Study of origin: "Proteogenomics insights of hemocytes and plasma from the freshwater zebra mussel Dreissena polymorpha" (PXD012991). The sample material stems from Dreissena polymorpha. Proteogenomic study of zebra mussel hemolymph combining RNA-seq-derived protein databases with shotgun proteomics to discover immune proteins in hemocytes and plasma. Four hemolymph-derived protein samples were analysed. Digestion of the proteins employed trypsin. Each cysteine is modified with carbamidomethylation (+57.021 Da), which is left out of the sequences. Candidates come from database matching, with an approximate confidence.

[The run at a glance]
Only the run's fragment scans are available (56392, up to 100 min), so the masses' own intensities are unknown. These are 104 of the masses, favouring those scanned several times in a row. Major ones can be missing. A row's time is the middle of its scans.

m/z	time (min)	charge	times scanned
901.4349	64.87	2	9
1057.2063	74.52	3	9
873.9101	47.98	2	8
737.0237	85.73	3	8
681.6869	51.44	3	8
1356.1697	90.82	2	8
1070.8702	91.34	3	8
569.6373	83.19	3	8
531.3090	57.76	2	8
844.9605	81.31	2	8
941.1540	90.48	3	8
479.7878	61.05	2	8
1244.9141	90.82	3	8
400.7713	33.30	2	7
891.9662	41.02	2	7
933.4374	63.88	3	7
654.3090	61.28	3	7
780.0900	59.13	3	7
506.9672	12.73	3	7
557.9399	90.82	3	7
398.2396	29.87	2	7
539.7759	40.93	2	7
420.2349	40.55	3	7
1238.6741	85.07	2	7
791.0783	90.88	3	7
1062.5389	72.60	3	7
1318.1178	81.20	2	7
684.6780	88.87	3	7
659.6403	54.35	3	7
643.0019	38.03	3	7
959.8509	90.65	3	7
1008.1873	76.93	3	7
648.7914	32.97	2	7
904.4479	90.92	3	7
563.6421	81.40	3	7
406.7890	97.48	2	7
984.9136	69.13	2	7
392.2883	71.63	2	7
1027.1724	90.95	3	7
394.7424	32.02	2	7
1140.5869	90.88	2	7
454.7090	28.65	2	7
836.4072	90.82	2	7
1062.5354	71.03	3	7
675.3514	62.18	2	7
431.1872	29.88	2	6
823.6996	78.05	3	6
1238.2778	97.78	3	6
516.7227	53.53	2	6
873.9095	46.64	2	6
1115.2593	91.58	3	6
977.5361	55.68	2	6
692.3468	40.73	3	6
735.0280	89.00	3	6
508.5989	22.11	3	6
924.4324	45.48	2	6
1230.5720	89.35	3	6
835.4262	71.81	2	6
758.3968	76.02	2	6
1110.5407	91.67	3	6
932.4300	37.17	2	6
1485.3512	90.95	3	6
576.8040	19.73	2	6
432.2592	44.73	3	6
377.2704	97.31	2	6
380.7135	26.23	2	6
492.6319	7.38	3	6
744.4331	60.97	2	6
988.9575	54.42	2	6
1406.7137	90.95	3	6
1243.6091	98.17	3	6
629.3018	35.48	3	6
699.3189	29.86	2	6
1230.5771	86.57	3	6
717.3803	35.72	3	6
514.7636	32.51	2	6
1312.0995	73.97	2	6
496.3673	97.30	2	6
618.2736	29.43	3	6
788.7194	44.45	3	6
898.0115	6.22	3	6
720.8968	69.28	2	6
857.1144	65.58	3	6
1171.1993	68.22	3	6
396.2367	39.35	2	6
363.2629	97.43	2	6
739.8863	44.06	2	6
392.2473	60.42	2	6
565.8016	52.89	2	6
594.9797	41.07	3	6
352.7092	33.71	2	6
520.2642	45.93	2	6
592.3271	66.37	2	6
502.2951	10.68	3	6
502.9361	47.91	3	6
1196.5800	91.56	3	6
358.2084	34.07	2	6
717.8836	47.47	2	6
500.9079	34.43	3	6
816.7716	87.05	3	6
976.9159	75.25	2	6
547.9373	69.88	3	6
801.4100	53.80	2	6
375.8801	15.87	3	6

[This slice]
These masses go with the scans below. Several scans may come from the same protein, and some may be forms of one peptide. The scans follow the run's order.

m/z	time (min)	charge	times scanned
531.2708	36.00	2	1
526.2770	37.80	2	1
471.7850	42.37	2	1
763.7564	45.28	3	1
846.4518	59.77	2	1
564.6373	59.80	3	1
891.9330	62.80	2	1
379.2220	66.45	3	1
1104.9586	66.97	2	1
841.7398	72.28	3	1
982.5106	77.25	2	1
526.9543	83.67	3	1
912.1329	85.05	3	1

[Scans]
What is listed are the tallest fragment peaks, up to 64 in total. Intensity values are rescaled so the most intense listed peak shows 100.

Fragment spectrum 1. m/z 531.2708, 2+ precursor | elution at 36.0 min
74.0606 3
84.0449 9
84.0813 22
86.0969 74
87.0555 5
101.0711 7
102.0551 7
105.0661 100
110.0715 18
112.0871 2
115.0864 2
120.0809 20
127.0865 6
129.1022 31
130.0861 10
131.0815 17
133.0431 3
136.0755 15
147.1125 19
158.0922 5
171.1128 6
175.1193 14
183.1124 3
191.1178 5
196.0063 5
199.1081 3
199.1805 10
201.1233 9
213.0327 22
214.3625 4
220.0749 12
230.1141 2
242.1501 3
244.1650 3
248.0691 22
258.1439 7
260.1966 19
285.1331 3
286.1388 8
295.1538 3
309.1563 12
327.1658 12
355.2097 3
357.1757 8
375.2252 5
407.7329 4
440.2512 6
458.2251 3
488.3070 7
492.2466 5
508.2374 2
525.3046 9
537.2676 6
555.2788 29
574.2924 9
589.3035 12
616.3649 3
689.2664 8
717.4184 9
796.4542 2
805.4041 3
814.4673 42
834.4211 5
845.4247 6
Annotation: 147.1125 is y1, 260.1966 is y2, 375.2252 is y3, 488.3070 is y4, 616.3649 is y5, 717.4184 is y6, 814.4673 is y7, 407.7329 is y7^2+, 248.0691 is b2, 129.1022 is y1-H2O, 130.0861 is y1-NH3, 796.4542 is y7-H2O, 220.0749 is a2, 309.1563 is int(PTQ-H2O), 327.1658 is int(PTQ), 357.1757 is int(QLD), 440.2512 is int(PTQL), 458.2251 is int(TQLD), 555.2788 is int(PTQLD), 74.0606 is imm. T, 84.0449 is imm. Q-NH3, 84.0813 is imm. K-NH3, 86.0969 is imm. L/I, 101.0711 is imm. Q, 133.0431 is imm. C(cam)
Best candidate: SCPTQLDIK, 99%

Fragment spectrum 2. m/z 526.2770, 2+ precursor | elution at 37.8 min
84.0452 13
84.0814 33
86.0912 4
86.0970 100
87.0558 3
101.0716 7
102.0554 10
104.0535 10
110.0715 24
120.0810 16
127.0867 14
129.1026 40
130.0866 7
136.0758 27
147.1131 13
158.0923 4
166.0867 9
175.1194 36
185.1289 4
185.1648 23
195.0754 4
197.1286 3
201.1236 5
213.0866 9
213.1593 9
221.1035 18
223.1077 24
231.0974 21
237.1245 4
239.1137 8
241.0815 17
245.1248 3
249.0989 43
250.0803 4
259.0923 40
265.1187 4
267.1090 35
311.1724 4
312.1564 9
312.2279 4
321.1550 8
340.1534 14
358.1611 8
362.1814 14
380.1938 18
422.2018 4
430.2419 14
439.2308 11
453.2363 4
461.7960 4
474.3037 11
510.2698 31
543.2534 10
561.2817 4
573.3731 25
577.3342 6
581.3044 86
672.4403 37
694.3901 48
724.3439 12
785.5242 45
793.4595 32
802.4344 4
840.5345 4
Annotation: 175.1194 is y1, 439.2308 is y3, 510.2698 is y4, 581.3044 is y5, 694.3901 is y6, 793.4595 is y7, 259.0923 is b2, 358.1611 is b3, 158.0923 is y1-NH3, 321.1550 is y2-NH3, 422.2018 is y3-NH3, 241.0815 is b2-H2O, 340.1534 is b3-H2O, 453.2363 is b4-H2O, 102.0554 is a1, 231.0974 is a2, 185.1289 is int(IA), 185.1648 is int(VI-CO), 213.1593 is int(VI), 237.1245 is int(TY-CO), 265.1187 is int(TY), 84.0452 is imm. E-H2O, 86.0970 is imm. L/I, 136.0758 is imm. Y
Best candidate: EEVIAATYR, 99%

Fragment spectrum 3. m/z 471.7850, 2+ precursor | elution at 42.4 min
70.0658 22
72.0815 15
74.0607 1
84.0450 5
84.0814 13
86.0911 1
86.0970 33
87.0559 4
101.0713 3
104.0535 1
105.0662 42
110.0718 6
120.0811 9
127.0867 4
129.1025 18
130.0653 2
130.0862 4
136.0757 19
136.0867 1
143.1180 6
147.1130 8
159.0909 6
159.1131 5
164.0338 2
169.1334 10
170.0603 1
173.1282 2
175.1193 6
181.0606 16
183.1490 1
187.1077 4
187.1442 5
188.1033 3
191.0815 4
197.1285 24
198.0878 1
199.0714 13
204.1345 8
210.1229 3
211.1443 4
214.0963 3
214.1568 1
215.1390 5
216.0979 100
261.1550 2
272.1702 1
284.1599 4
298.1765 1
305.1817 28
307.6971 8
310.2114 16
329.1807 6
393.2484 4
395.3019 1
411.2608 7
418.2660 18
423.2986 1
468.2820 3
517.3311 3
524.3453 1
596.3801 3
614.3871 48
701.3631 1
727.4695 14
Annotation: 147.1130 is y1, 204.1345 is y2, 305.1817 is y3, 418.2660 is y4, 517.3311 is y5, 614.3871 is y6, 307.6971 is y6^2+, 727.4695 is y7, 216.0979 is b2, 329.1807 is b3, 129.1025 is y1-H2O, 130.0862 is y1-NH3, 187.1077 is y2-NH3, 596.3801 is y6-H2O, 198.0878 is b2-H2O, 199.0714 is b2-NH3, 188.1033 is a2, 169.1334 is int(PV-CO), 183.1490 is int(LP-CO), 187.1442 is int(IT-CO), 197.1285 is int(PV), 211.1443 is int(LP), 215.1390 is int(IT), 310.2114 is int(LPV), 411.2608 is int(PVIT), 423.2986 is int(LPVI), 468.2820 is int(PVITG), 70.0658 is imm. P, 72.0815 is imm. V, 74.0607 is imm. T, 84.0450 is imm. Q-NH3, 84.0814 is imm. K-NH3, 86.0970 is imm. L/I, 101.0713 is imm. Q
Best candidate: SQLPVITGK, 99%

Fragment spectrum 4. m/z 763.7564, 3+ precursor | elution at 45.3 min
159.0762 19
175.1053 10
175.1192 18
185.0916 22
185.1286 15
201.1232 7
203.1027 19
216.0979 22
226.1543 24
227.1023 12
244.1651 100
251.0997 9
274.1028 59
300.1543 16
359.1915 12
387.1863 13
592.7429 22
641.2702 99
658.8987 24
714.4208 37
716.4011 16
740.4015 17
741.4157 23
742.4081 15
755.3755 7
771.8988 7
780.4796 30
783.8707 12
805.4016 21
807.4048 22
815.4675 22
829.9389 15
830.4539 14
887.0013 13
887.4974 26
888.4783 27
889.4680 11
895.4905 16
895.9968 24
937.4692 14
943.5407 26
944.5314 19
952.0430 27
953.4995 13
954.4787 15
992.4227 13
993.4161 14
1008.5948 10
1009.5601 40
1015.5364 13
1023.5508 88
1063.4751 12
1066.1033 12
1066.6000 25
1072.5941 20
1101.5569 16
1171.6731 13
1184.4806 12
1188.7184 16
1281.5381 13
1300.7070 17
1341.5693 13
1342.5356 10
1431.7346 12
Annotation: 244.1651 is y2, 1188.7184 is y11, 658.8987 is y12^2+, 780.4796 is y14^2+, 895.4905 is y16^2+, 952.0430 is y17^2+, 1008.5948 is y18^2+, 1066.1033 is y19^2+, 159.0762 is b2, 274.1028 is b3, 387.1863 is b4, 1101.5569 is b10, 740.4015 is b14^2+, 1023.5508 is b19^2+, 226.1543 is y2-H2O, 1171.6731 is y11-NH3, 887.0013 is y16-NH3^2+, 943.5407 is y17-NH3^2+, 359.1915 is a4, 300.1543 is int(ADI), 887.4974 is y16-NH3^2+ isotope, 895.9968 is y16^2+ isotope, 1066.6000 is y19^2+ isotope
Best candidate: SADILDDSRKPPAIRPALEPK, 90%

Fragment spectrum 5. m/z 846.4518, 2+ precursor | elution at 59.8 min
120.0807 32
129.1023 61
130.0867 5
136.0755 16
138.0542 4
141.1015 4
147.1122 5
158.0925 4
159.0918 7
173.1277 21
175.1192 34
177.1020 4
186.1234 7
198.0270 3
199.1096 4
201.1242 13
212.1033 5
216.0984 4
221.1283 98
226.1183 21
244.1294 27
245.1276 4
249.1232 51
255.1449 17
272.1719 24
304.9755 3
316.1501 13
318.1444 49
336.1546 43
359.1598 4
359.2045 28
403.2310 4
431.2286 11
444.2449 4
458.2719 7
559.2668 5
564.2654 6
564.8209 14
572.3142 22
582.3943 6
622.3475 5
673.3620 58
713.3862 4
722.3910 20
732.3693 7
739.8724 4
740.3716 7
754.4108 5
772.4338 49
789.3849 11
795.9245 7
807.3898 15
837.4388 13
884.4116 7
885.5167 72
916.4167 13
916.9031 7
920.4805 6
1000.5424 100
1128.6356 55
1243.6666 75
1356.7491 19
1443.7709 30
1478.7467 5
Annotation: 175.1192 is y1, 272.1719 is y2, 359.2045 is y3, 458.2719 is y4, 572.3142 is y5, 673.3620 is y6, 772.4338 is y7, 885.5167 is y8, 1000.5424 is y9, 1128.6356 is y10, 564.8209 is y10^2+, 1243.6666 is y11, 1356.7491 is y12, 1443.7709 is y13, 722.3910 is y13^2+, 795.9245 is y14^2+, 249.1232 is b2, 336.1546 is b3, 564.2654 is b5, 807.3898 is b7, 920.4805 is b8, 158.0925 is y1-NH3, 255.1449 is y2-NH3, 754.4108 is y7-H2O, 713.3862 is y13-H2O^2+, 318.1444 is b3-H2O, 431.2286 is b4-H2O, 789.3849 is b7-H2O, 221.1283 is a2, 837.4388 is p-H2O^2+, 173.1277 is int(SL-CO), 201.1242 is int(SL), 216.0984 is int(TN), 244.1294 is int(DK), 316.1501 is int(SLD), 444.2449 is int(SLDK), 120.0807 is imm. F
Best candidate: TFSLDKDLVTNVSPR, 99%

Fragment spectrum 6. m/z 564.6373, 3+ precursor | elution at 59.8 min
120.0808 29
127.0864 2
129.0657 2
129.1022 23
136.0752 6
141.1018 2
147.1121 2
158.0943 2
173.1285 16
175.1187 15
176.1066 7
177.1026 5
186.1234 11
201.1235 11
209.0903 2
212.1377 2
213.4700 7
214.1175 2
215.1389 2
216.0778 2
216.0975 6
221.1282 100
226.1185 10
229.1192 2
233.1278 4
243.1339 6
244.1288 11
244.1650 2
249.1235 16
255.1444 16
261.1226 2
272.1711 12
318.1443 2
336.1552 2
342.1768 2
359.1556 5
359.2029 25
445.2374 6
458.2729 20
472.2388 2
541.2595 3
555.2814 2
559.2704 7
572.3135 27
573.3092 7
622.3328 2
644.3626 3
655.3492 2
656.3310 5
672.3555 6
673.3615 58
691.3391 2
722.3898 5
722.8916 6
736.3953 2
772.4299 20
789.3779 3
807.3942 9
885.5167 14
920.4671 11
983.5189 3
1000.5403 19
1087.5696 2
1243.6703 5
The same neutral mass as scan 5, at another charge and at about the same time. Recurring here: scan 5's y4, y5, y6, y7, y8, y9, y11 and y13^2+.
Annotation: 175.1187 is y1, 272.1711 is y2, 359.2029 is y3, 458.2729 is y4, 572.3135 is y5, 673.3615 is y6, 772.4299 is y7, 885.5167 is y8, 1000.5403 is y9, 1243.6703 is y11, 622.3328 is y11^2+, 722.3898 is y13^2+, 249.1235 is b2, 336.1552 is b3, 807.3942 is b7, 920.4671 is b8, 158.0943 is y1-NH3, 255.1444 is y2-NH3, 342.1768 is y3-NH3, 555.2814 is y5-NH3, 655.3492 is y6-H2O, 656.3310 is y6-NH3, 983.5189 is y9-NH3, 318.1443 is b3-H2O, 789.3779 is b7-H2O, 221.1282 is a2, 173.1285 is int(SL-CO), 186.1234 is int(NV-CO), 201.1235 is int(SL), 214.1175 is int(NV), 216.0975 is int(TN), 229.1192 is int(LD), 244.1288 is int(DK), 359.1556 is int(DKD), 472.2388 is int(LDKD), 120.0808 is imm. F, 722.8916 is y13^2+ isotope
Best candidate: TFSLDKDLVTNVSPR, 99%

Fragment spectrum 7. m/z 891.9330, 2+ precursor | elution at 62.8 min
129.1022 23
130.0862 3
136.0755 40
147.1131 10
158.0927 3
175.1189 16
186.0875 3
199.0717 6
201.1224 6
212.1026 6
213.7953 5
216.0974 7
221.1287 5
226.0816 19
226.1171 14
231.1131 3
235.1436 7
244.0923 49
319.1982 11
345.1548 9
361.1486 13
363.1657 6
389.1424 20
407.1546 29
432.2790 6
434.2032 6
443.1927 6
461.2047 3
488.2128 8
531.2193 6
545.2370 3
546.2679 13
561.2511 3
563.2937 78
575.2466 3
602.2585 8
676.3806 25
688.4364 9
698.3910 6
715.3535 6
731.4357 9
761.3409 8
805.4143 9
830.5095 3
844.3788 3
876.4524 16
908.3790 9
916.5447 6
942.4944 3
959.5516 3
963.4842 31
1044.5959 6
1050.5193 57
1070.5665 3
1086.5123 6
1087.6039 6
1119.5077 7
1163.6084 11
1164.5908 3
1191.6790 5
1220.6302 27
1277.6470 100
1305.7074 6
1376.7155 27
Annotation: 175.1189 is y1, 563.2937 is y4, 676.3806 is y5, 805.4143 is y6, 876.4524 is y7, 963.4842 is y8, 1050.5193 is y9, 1163.6084 is y10, 1220.6302 is y11, 1277.6470 is y12, 1376.7155 is y13, 244.0923 is b2, 407.1546 is b3, 158.0927 is y1-NH3, 546.2679 is y4-NH3, 226.0816 is b2-H2O, 389.1424 is b3-H2O, 488.2128 is b4-H2O, 545.2370 is b5-H2O, 602.2585 is b6-H2O, 216.0974 is a2, 201.1224 is int(LS), 226.1171 is int(PQ), 434.2032 is int(NYVG), 136.0755 is imm. Y
Best candidate: ENYVGGLSSAEIPQYR, 99%

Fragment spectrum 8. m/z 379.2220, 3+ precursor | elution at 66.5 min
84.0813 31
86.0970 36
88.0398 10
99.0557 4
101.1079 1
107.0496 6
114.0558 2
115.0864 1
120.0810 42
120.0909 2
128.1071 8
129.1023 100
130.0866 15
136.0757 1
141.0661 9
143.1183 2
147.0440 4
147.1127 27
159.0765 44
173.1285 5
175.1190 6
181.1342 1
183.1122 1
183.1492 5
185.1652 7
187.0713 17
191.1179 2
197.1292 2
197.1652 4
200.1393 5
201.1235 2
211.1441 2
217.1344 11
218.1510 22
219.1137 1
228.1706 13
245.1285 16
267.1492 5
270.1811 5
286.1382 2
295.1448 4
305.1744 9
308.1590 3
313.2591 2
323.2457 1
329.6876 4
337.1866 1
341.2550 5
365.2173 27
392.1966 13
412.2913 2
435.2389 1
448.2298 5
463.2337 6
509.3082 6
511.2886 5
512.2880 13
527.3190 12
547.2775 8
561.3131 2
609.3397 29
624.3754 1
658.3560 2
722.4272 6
Annotation: 147.1127 is y1, 218.1510 is y2, 365.2173 is y3, 183.1122 is y3^2+, 512.2880 is y4, 609.3397 is y5, 305.1744 is y5^2+, 722.4272 is y6, 187.0713 is b2, 286.1382 is b3, 527.3190 is b5, 624.3754 is b6, 129.1023 is y1-H2O, 130.0866 is y1-NH3, 200.1393 is y2-H2O, 201.1235 is y2-NH3, 509.3082 is b5-H2O, 88.0398 is a1, 159.0765 is a2, 183.1492 is int(IP-CO), 191.1179 is int(FA-CO), 211.1441 is int(IP), 217.1344 is int(PF-CO), 219.1137 is int(FA), 228.1706 is int(VK), 245.1285 is int(PF), 267.1492 is int(FF-CO), 295.1448 is int(FF), 341.2550 is int(VKI), 392.1966 is int(PFF), 412.2913 is int(AVKI), 463.2337 is int(PFFA), 84.0813 is imm. K-NH3, 86.0970 is imm. L/I, 101.1079 is imm. K, 120.0810 is imm. F
Best candidate: DAVKIPFFAK, 99%

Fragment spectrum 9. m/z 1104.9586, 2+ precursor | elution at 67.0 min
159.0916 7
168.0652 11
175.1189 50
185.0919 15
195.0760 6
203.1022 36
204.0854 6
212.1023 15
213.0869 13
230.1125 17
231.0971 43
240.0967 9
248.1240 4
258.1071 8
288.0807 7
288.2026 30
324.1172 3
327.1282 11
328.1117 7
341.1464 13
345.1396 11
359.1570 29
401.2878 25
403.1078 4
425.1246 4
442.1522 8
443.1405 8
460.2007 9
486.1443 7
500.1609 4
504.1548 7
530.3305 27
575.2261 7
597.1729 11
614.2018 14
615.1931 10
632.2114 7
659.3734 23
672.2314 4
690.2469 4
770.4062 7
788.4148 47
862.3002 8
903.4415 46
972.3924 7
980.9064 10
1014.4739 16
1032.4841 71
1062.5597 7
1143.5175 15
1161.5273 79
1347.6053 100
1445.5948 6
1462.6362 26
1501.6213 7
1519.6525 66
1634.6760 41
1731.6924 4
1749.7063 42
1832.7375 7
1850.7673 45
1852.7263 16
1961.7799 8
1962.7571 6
Annotation: 175.1189 is y1, 288.2026 is y2, 401.2878 is y3, 530.3305 is y4, 659.3734 is y5, 788.4148 is y6, 903.4415 is y7, 1032.4841 is y8, 1161.5273 is y9, 1347.6053 is y10, 1462.6362 is y11, 1519.6525 is y12, 1634.6760 is y13, 1749.7063 is y14, 1850.7673 is y15, 231.0971 is b2, 359.1570 is b3, 460.2007 is b4, 575.2261 is b5, 862.3002 is b8, 770.4062 is y6-H2O, 1014.4739 is y8-H2O, 1143.5175 is y9-H2O, 1445.5948 is y11-NH3, 1731.6924 is y14-H2O, 1832.7375 is y15-H2O, 1961.7799 is y16-NH3, 980.9064 is y16-H2O^2+, 213.0869 is b2-H2O, 341.1464 is b3-H2O, 203.1022 is a2, 212.1023 is int(QT-H2O), 230.1125 is int(QT), 240.0967 is int(EQ-H2O), 258.1071 is int(EQ), 288.0807 is int(DDG), 327.1282 is int(QTD-H2O), 345.1396 is int(QTD), 403.1078 is int(DDGD), 159.0916 is imm. W
Best candidate: TEQTDDGDWEEDEEEIIR, 99%

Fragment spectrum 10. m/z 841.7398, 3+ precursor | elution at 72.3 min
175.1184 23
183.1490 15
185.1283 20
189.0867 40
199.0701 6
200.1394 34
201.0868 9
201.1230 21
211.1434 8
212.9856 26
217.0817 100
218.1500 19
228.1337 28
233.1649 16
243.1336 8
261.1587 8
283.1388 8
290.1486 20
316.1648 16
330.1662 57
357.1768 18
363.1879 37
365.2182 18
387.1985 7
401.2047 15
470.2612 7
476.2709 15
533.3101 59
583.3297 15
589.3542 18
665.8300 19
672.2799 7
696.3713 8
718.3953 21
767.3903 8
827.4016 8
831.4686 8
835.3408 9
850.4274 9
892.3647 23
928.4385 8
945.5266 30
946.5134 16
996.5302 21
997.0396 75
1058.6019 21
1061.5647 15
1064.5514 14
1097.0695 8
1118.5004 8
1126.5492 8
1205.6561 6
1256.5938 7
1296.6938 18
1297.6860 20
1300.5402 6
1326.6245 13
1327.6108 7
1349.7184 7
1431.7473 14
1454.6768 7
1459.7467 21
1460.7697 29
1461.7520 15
Annotation: 363.1879 is y3, 476.2709 is y4, 589.3542 is y5, 718.3953 is y6, 831.4686 is y7, 945.5266 is y8, 1058.6019 is y9, 1205.6561 is y10, 1349.7184 is y12, 672.2799 is b7, 835.3408 is b8, 892.3647 is b9, 1460.7697 is y13-NH3, 1300.5402 is b14-H2O
Best candidate: GTTSGHMYGPGQGSFLNIELISEK, 90%

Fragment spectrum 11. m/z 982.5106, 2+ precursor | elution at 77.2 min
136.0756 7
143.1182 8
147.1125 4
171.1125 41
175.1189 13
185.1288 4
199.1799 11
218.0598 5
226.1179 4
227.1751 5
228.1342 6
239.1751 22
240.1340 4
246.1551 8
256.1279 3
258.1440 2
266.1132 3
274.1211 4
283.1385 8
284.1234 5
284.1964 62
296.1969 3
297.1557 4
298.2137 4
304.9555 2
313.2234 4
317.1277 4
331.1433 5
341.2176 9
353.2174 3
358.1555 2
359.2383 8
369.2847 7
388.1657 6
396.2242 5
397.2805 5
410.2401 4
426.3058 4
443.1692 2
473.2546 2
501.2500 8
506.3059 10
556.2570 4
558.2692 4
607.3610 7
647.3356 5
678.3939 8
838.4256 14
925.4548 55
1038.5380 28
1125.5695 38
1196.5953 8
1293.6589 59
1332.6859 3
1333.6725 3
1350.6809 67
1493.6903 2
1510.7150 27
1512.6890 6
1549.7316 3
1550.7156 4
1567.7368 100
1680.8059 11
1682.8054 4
Annotation: 175.1189 is y1, 246.1551 is y2, 359.2383 is y3, 506.3059 is y4, 607.3610 is y5, 678.3939 is y6, 838.4256 is y7, 925.4548 is y8, 1038.5380 is y9, 1125.5695 is y10, 1196.5953 is y11, 1293.6589 is y12, 647.3356 is y12^2+, 1350.6809 is y13, 1510.7150 is y14, 1567.7368 is y15, 1680.8059 is y16, 171.1125 is b2, 284.1964 is b3, 397.2805 is b4, 1332.6859 is y13-H2O, 1333.6725 is y13-NH3, 1493.6903 is y14-NH3, 1549.7316 is y15-H2O, 1550.7156 is y15-NH3, 143.1182 is a2, 369.2847 is a4, 185.1288 is int(AL), 199.1799 is int(LI-CO), 218.0598 is int(GC), 226.1179 is int(GPA), 227.1751 is int(LI), 256.1279 is int(PAS), 298.2137 is int(ALI), 331.1433 is int(IGC), 388.1657 is int(IGCG)
Best candidate: VALIGCGPASISCATFLAR, 99%

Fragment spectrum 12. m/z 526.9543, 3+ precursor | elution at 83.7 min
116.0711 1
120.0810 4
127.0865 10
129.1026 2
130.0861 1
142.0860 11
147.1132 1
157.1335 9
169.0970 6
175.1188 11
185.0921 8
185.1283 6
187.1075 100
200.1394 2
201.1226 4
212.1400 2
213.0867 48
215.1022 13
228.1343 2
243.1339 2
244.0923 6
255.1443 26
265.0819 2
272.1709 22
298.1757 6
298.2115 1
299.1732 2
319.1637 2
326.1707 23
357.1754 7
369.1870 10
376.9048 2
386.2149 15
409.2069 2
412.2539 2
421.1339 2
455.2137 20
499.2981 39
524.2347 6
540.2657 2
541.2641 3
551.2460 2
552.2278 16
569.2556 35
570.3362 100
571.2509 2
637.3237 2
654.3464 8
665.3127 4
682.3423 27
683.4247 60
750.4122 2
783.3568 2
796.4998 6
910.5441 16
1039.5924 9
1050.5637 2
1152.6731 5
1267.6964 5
Annotation: 175.1188 is y1, 272.1709 is y2, 386.2149 is y3, 499.2981 is y4, 570.3362 is y5, 683.4247 is y6, 796.4998 is y7, 910.5441 is y8, 1039.5924 is y9, 1152.6731 is y10, 1267.6964 is y11, 215.1022 is b2, 540.2657 is b5, 783.3568 is b7, 255.1443 is y2-NH3, 369.1870 is y3-NH3, 187.1075 is a2, 157.1335 is int(LA-CO), 185.0921 is int(PD-CO), 185.1283 is int(LA), 200.1394 is int(NI-CO), 213.0867 is int(PD), 228.1343 is int(NI), 243.1339 is int(IE), 244.0923 is int(EN), 298.2115 is int(ILA), 299.1732 is int(ALN), 326.1707 is int(PDI), 357.1754 is int(IEN), 412.2539 is int(NILA), 455.2137 is int(PDIE), 569.2556 is int(PDIEN), 682.3423 is int(PDIENI)
Best candidate: DVPDIENILALNPR, 99%

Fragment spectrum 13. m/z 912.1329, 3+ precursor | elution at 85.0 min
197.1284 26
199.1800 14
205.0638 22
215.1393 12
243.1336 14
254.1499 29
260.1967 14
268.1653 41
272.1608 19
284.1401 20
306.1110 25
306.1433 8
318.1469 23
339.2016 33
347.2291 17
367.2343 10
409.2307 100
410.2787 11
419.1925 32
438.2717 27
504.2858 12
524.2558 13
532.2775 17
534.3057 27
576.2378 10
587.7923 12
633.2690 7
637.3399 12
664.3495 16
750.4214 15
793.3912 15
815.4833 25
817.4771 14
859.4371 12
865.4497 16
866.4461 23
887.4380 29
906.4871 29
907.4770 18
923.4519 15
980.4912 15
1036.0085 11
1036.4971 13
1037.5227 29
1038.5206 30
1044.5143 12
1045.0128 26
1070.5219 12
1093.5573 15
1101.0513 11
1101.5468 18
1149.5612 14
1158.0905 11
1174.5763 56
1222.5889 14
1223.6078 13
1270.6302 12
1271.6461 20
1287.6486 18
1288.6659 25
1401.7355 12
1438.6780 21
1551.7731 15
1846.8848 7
Annotation: 409.2307 is y3, 524.2558 is y4, 637.3399 is y5, 750.4214 is y6, 865.4497 is y7, 1093.5573 is y9, 1222.5889 is y10, 1438.6780 is y12, 1551.7731 is y13, 268.1653 is b3, 339.2016 is b4, 438.2717 is b5, 1070.5219 is b10, 866.4461 is b8-H2O, 1271.6461 is b23-H2O^2+, 367.2343 is int(PVAV), 633.2690 is int(PWYEG)
Best candidate: APVAVPWYEGILSEEDLDIIDPHR, 99%

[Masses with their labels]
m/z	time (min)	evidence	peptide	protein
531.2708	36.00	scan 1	SCPTQLDIK	Dihydropyrimidine dehydrogenase [NADP(+)] (A0A9D4CCY5)
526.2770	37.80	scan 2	EEVIAATYR	Dihydropyrimidine dehydrogenase [NADP(+)] (A0A9D4CCY5)
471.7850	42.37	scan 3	SQLPVITGK	Dihydropyrimidine dehydrogenase [NADP(+)] (A0A9D4CCY5)
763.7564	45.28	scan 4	SADILDDSRKPPAIRPALEPK	Dihydropyrimidine dehydrogenase [NADP(+)] (A0A9D4CCY5)
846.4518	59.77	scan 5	TFSLDKDLVTNVSPR	Dihydropyrimidine dehydrogenase [NADP(+)] (A0A9D4CCY5)
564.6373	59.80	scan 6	TFSLDKDLVTNVSPR	Dihydropyrimidine dehydrogenase [NADP(+)] (A0A9D4CCY5)
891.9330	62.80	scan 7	ENYVGGLSSAEIPQYR	Dihydropyrimidine dehydrogenase [NADP(+)] (A0A9D4CCY5)
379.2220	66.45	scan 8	DAVKIPFFAK	Dihydropyrimidine dehydrogenase [NADP(+)] (A0A9D4CCY5)
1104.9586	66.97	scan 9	TEQTDDGDWEEDEEEIIR	Dihydropyrimidine dehydrogenase [NADP(+)] (A0A9D4CCY5)
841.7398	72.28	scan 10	GTTSGHMYGPGQGSFLNIELISEK	Dihydropyrimidine dehydrogenase [NADP(+)] (A0A9D4CCY5)
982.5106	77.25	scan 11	VALIGCGPASISCATFLAR	Dihydropyrimidine dehydrogenase [NADP(+)] (A0A9D4CCY5)
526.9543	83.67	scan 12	DVPDIENILALNPR	Dihydropyrimidine dehydrogenase [NADP(+)] (A0A9D4CCY5)
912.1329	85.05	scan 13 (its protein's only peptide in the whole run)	APVAVPWYEGILSEEDLDIIDPHR	E3 ubiquitin-protein ligase (A0A9D4RQH1) (rests on one peptide)

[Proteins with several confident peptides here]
- Scans 1, 2, 3, 4, 5, 6, 7, 8, 9, 10, 11 and 12: 11 peptides of Dihydropyrimidine dehydrogenase [NADP(+)] (DPMN_064055, A0A9D4CCY5). These scans cover residues 8-21, 90-98, 190-208, 220-235, 326-334, 411-428, 575-589, 593-616, 700-709 and 887-916 of its 1033 residues.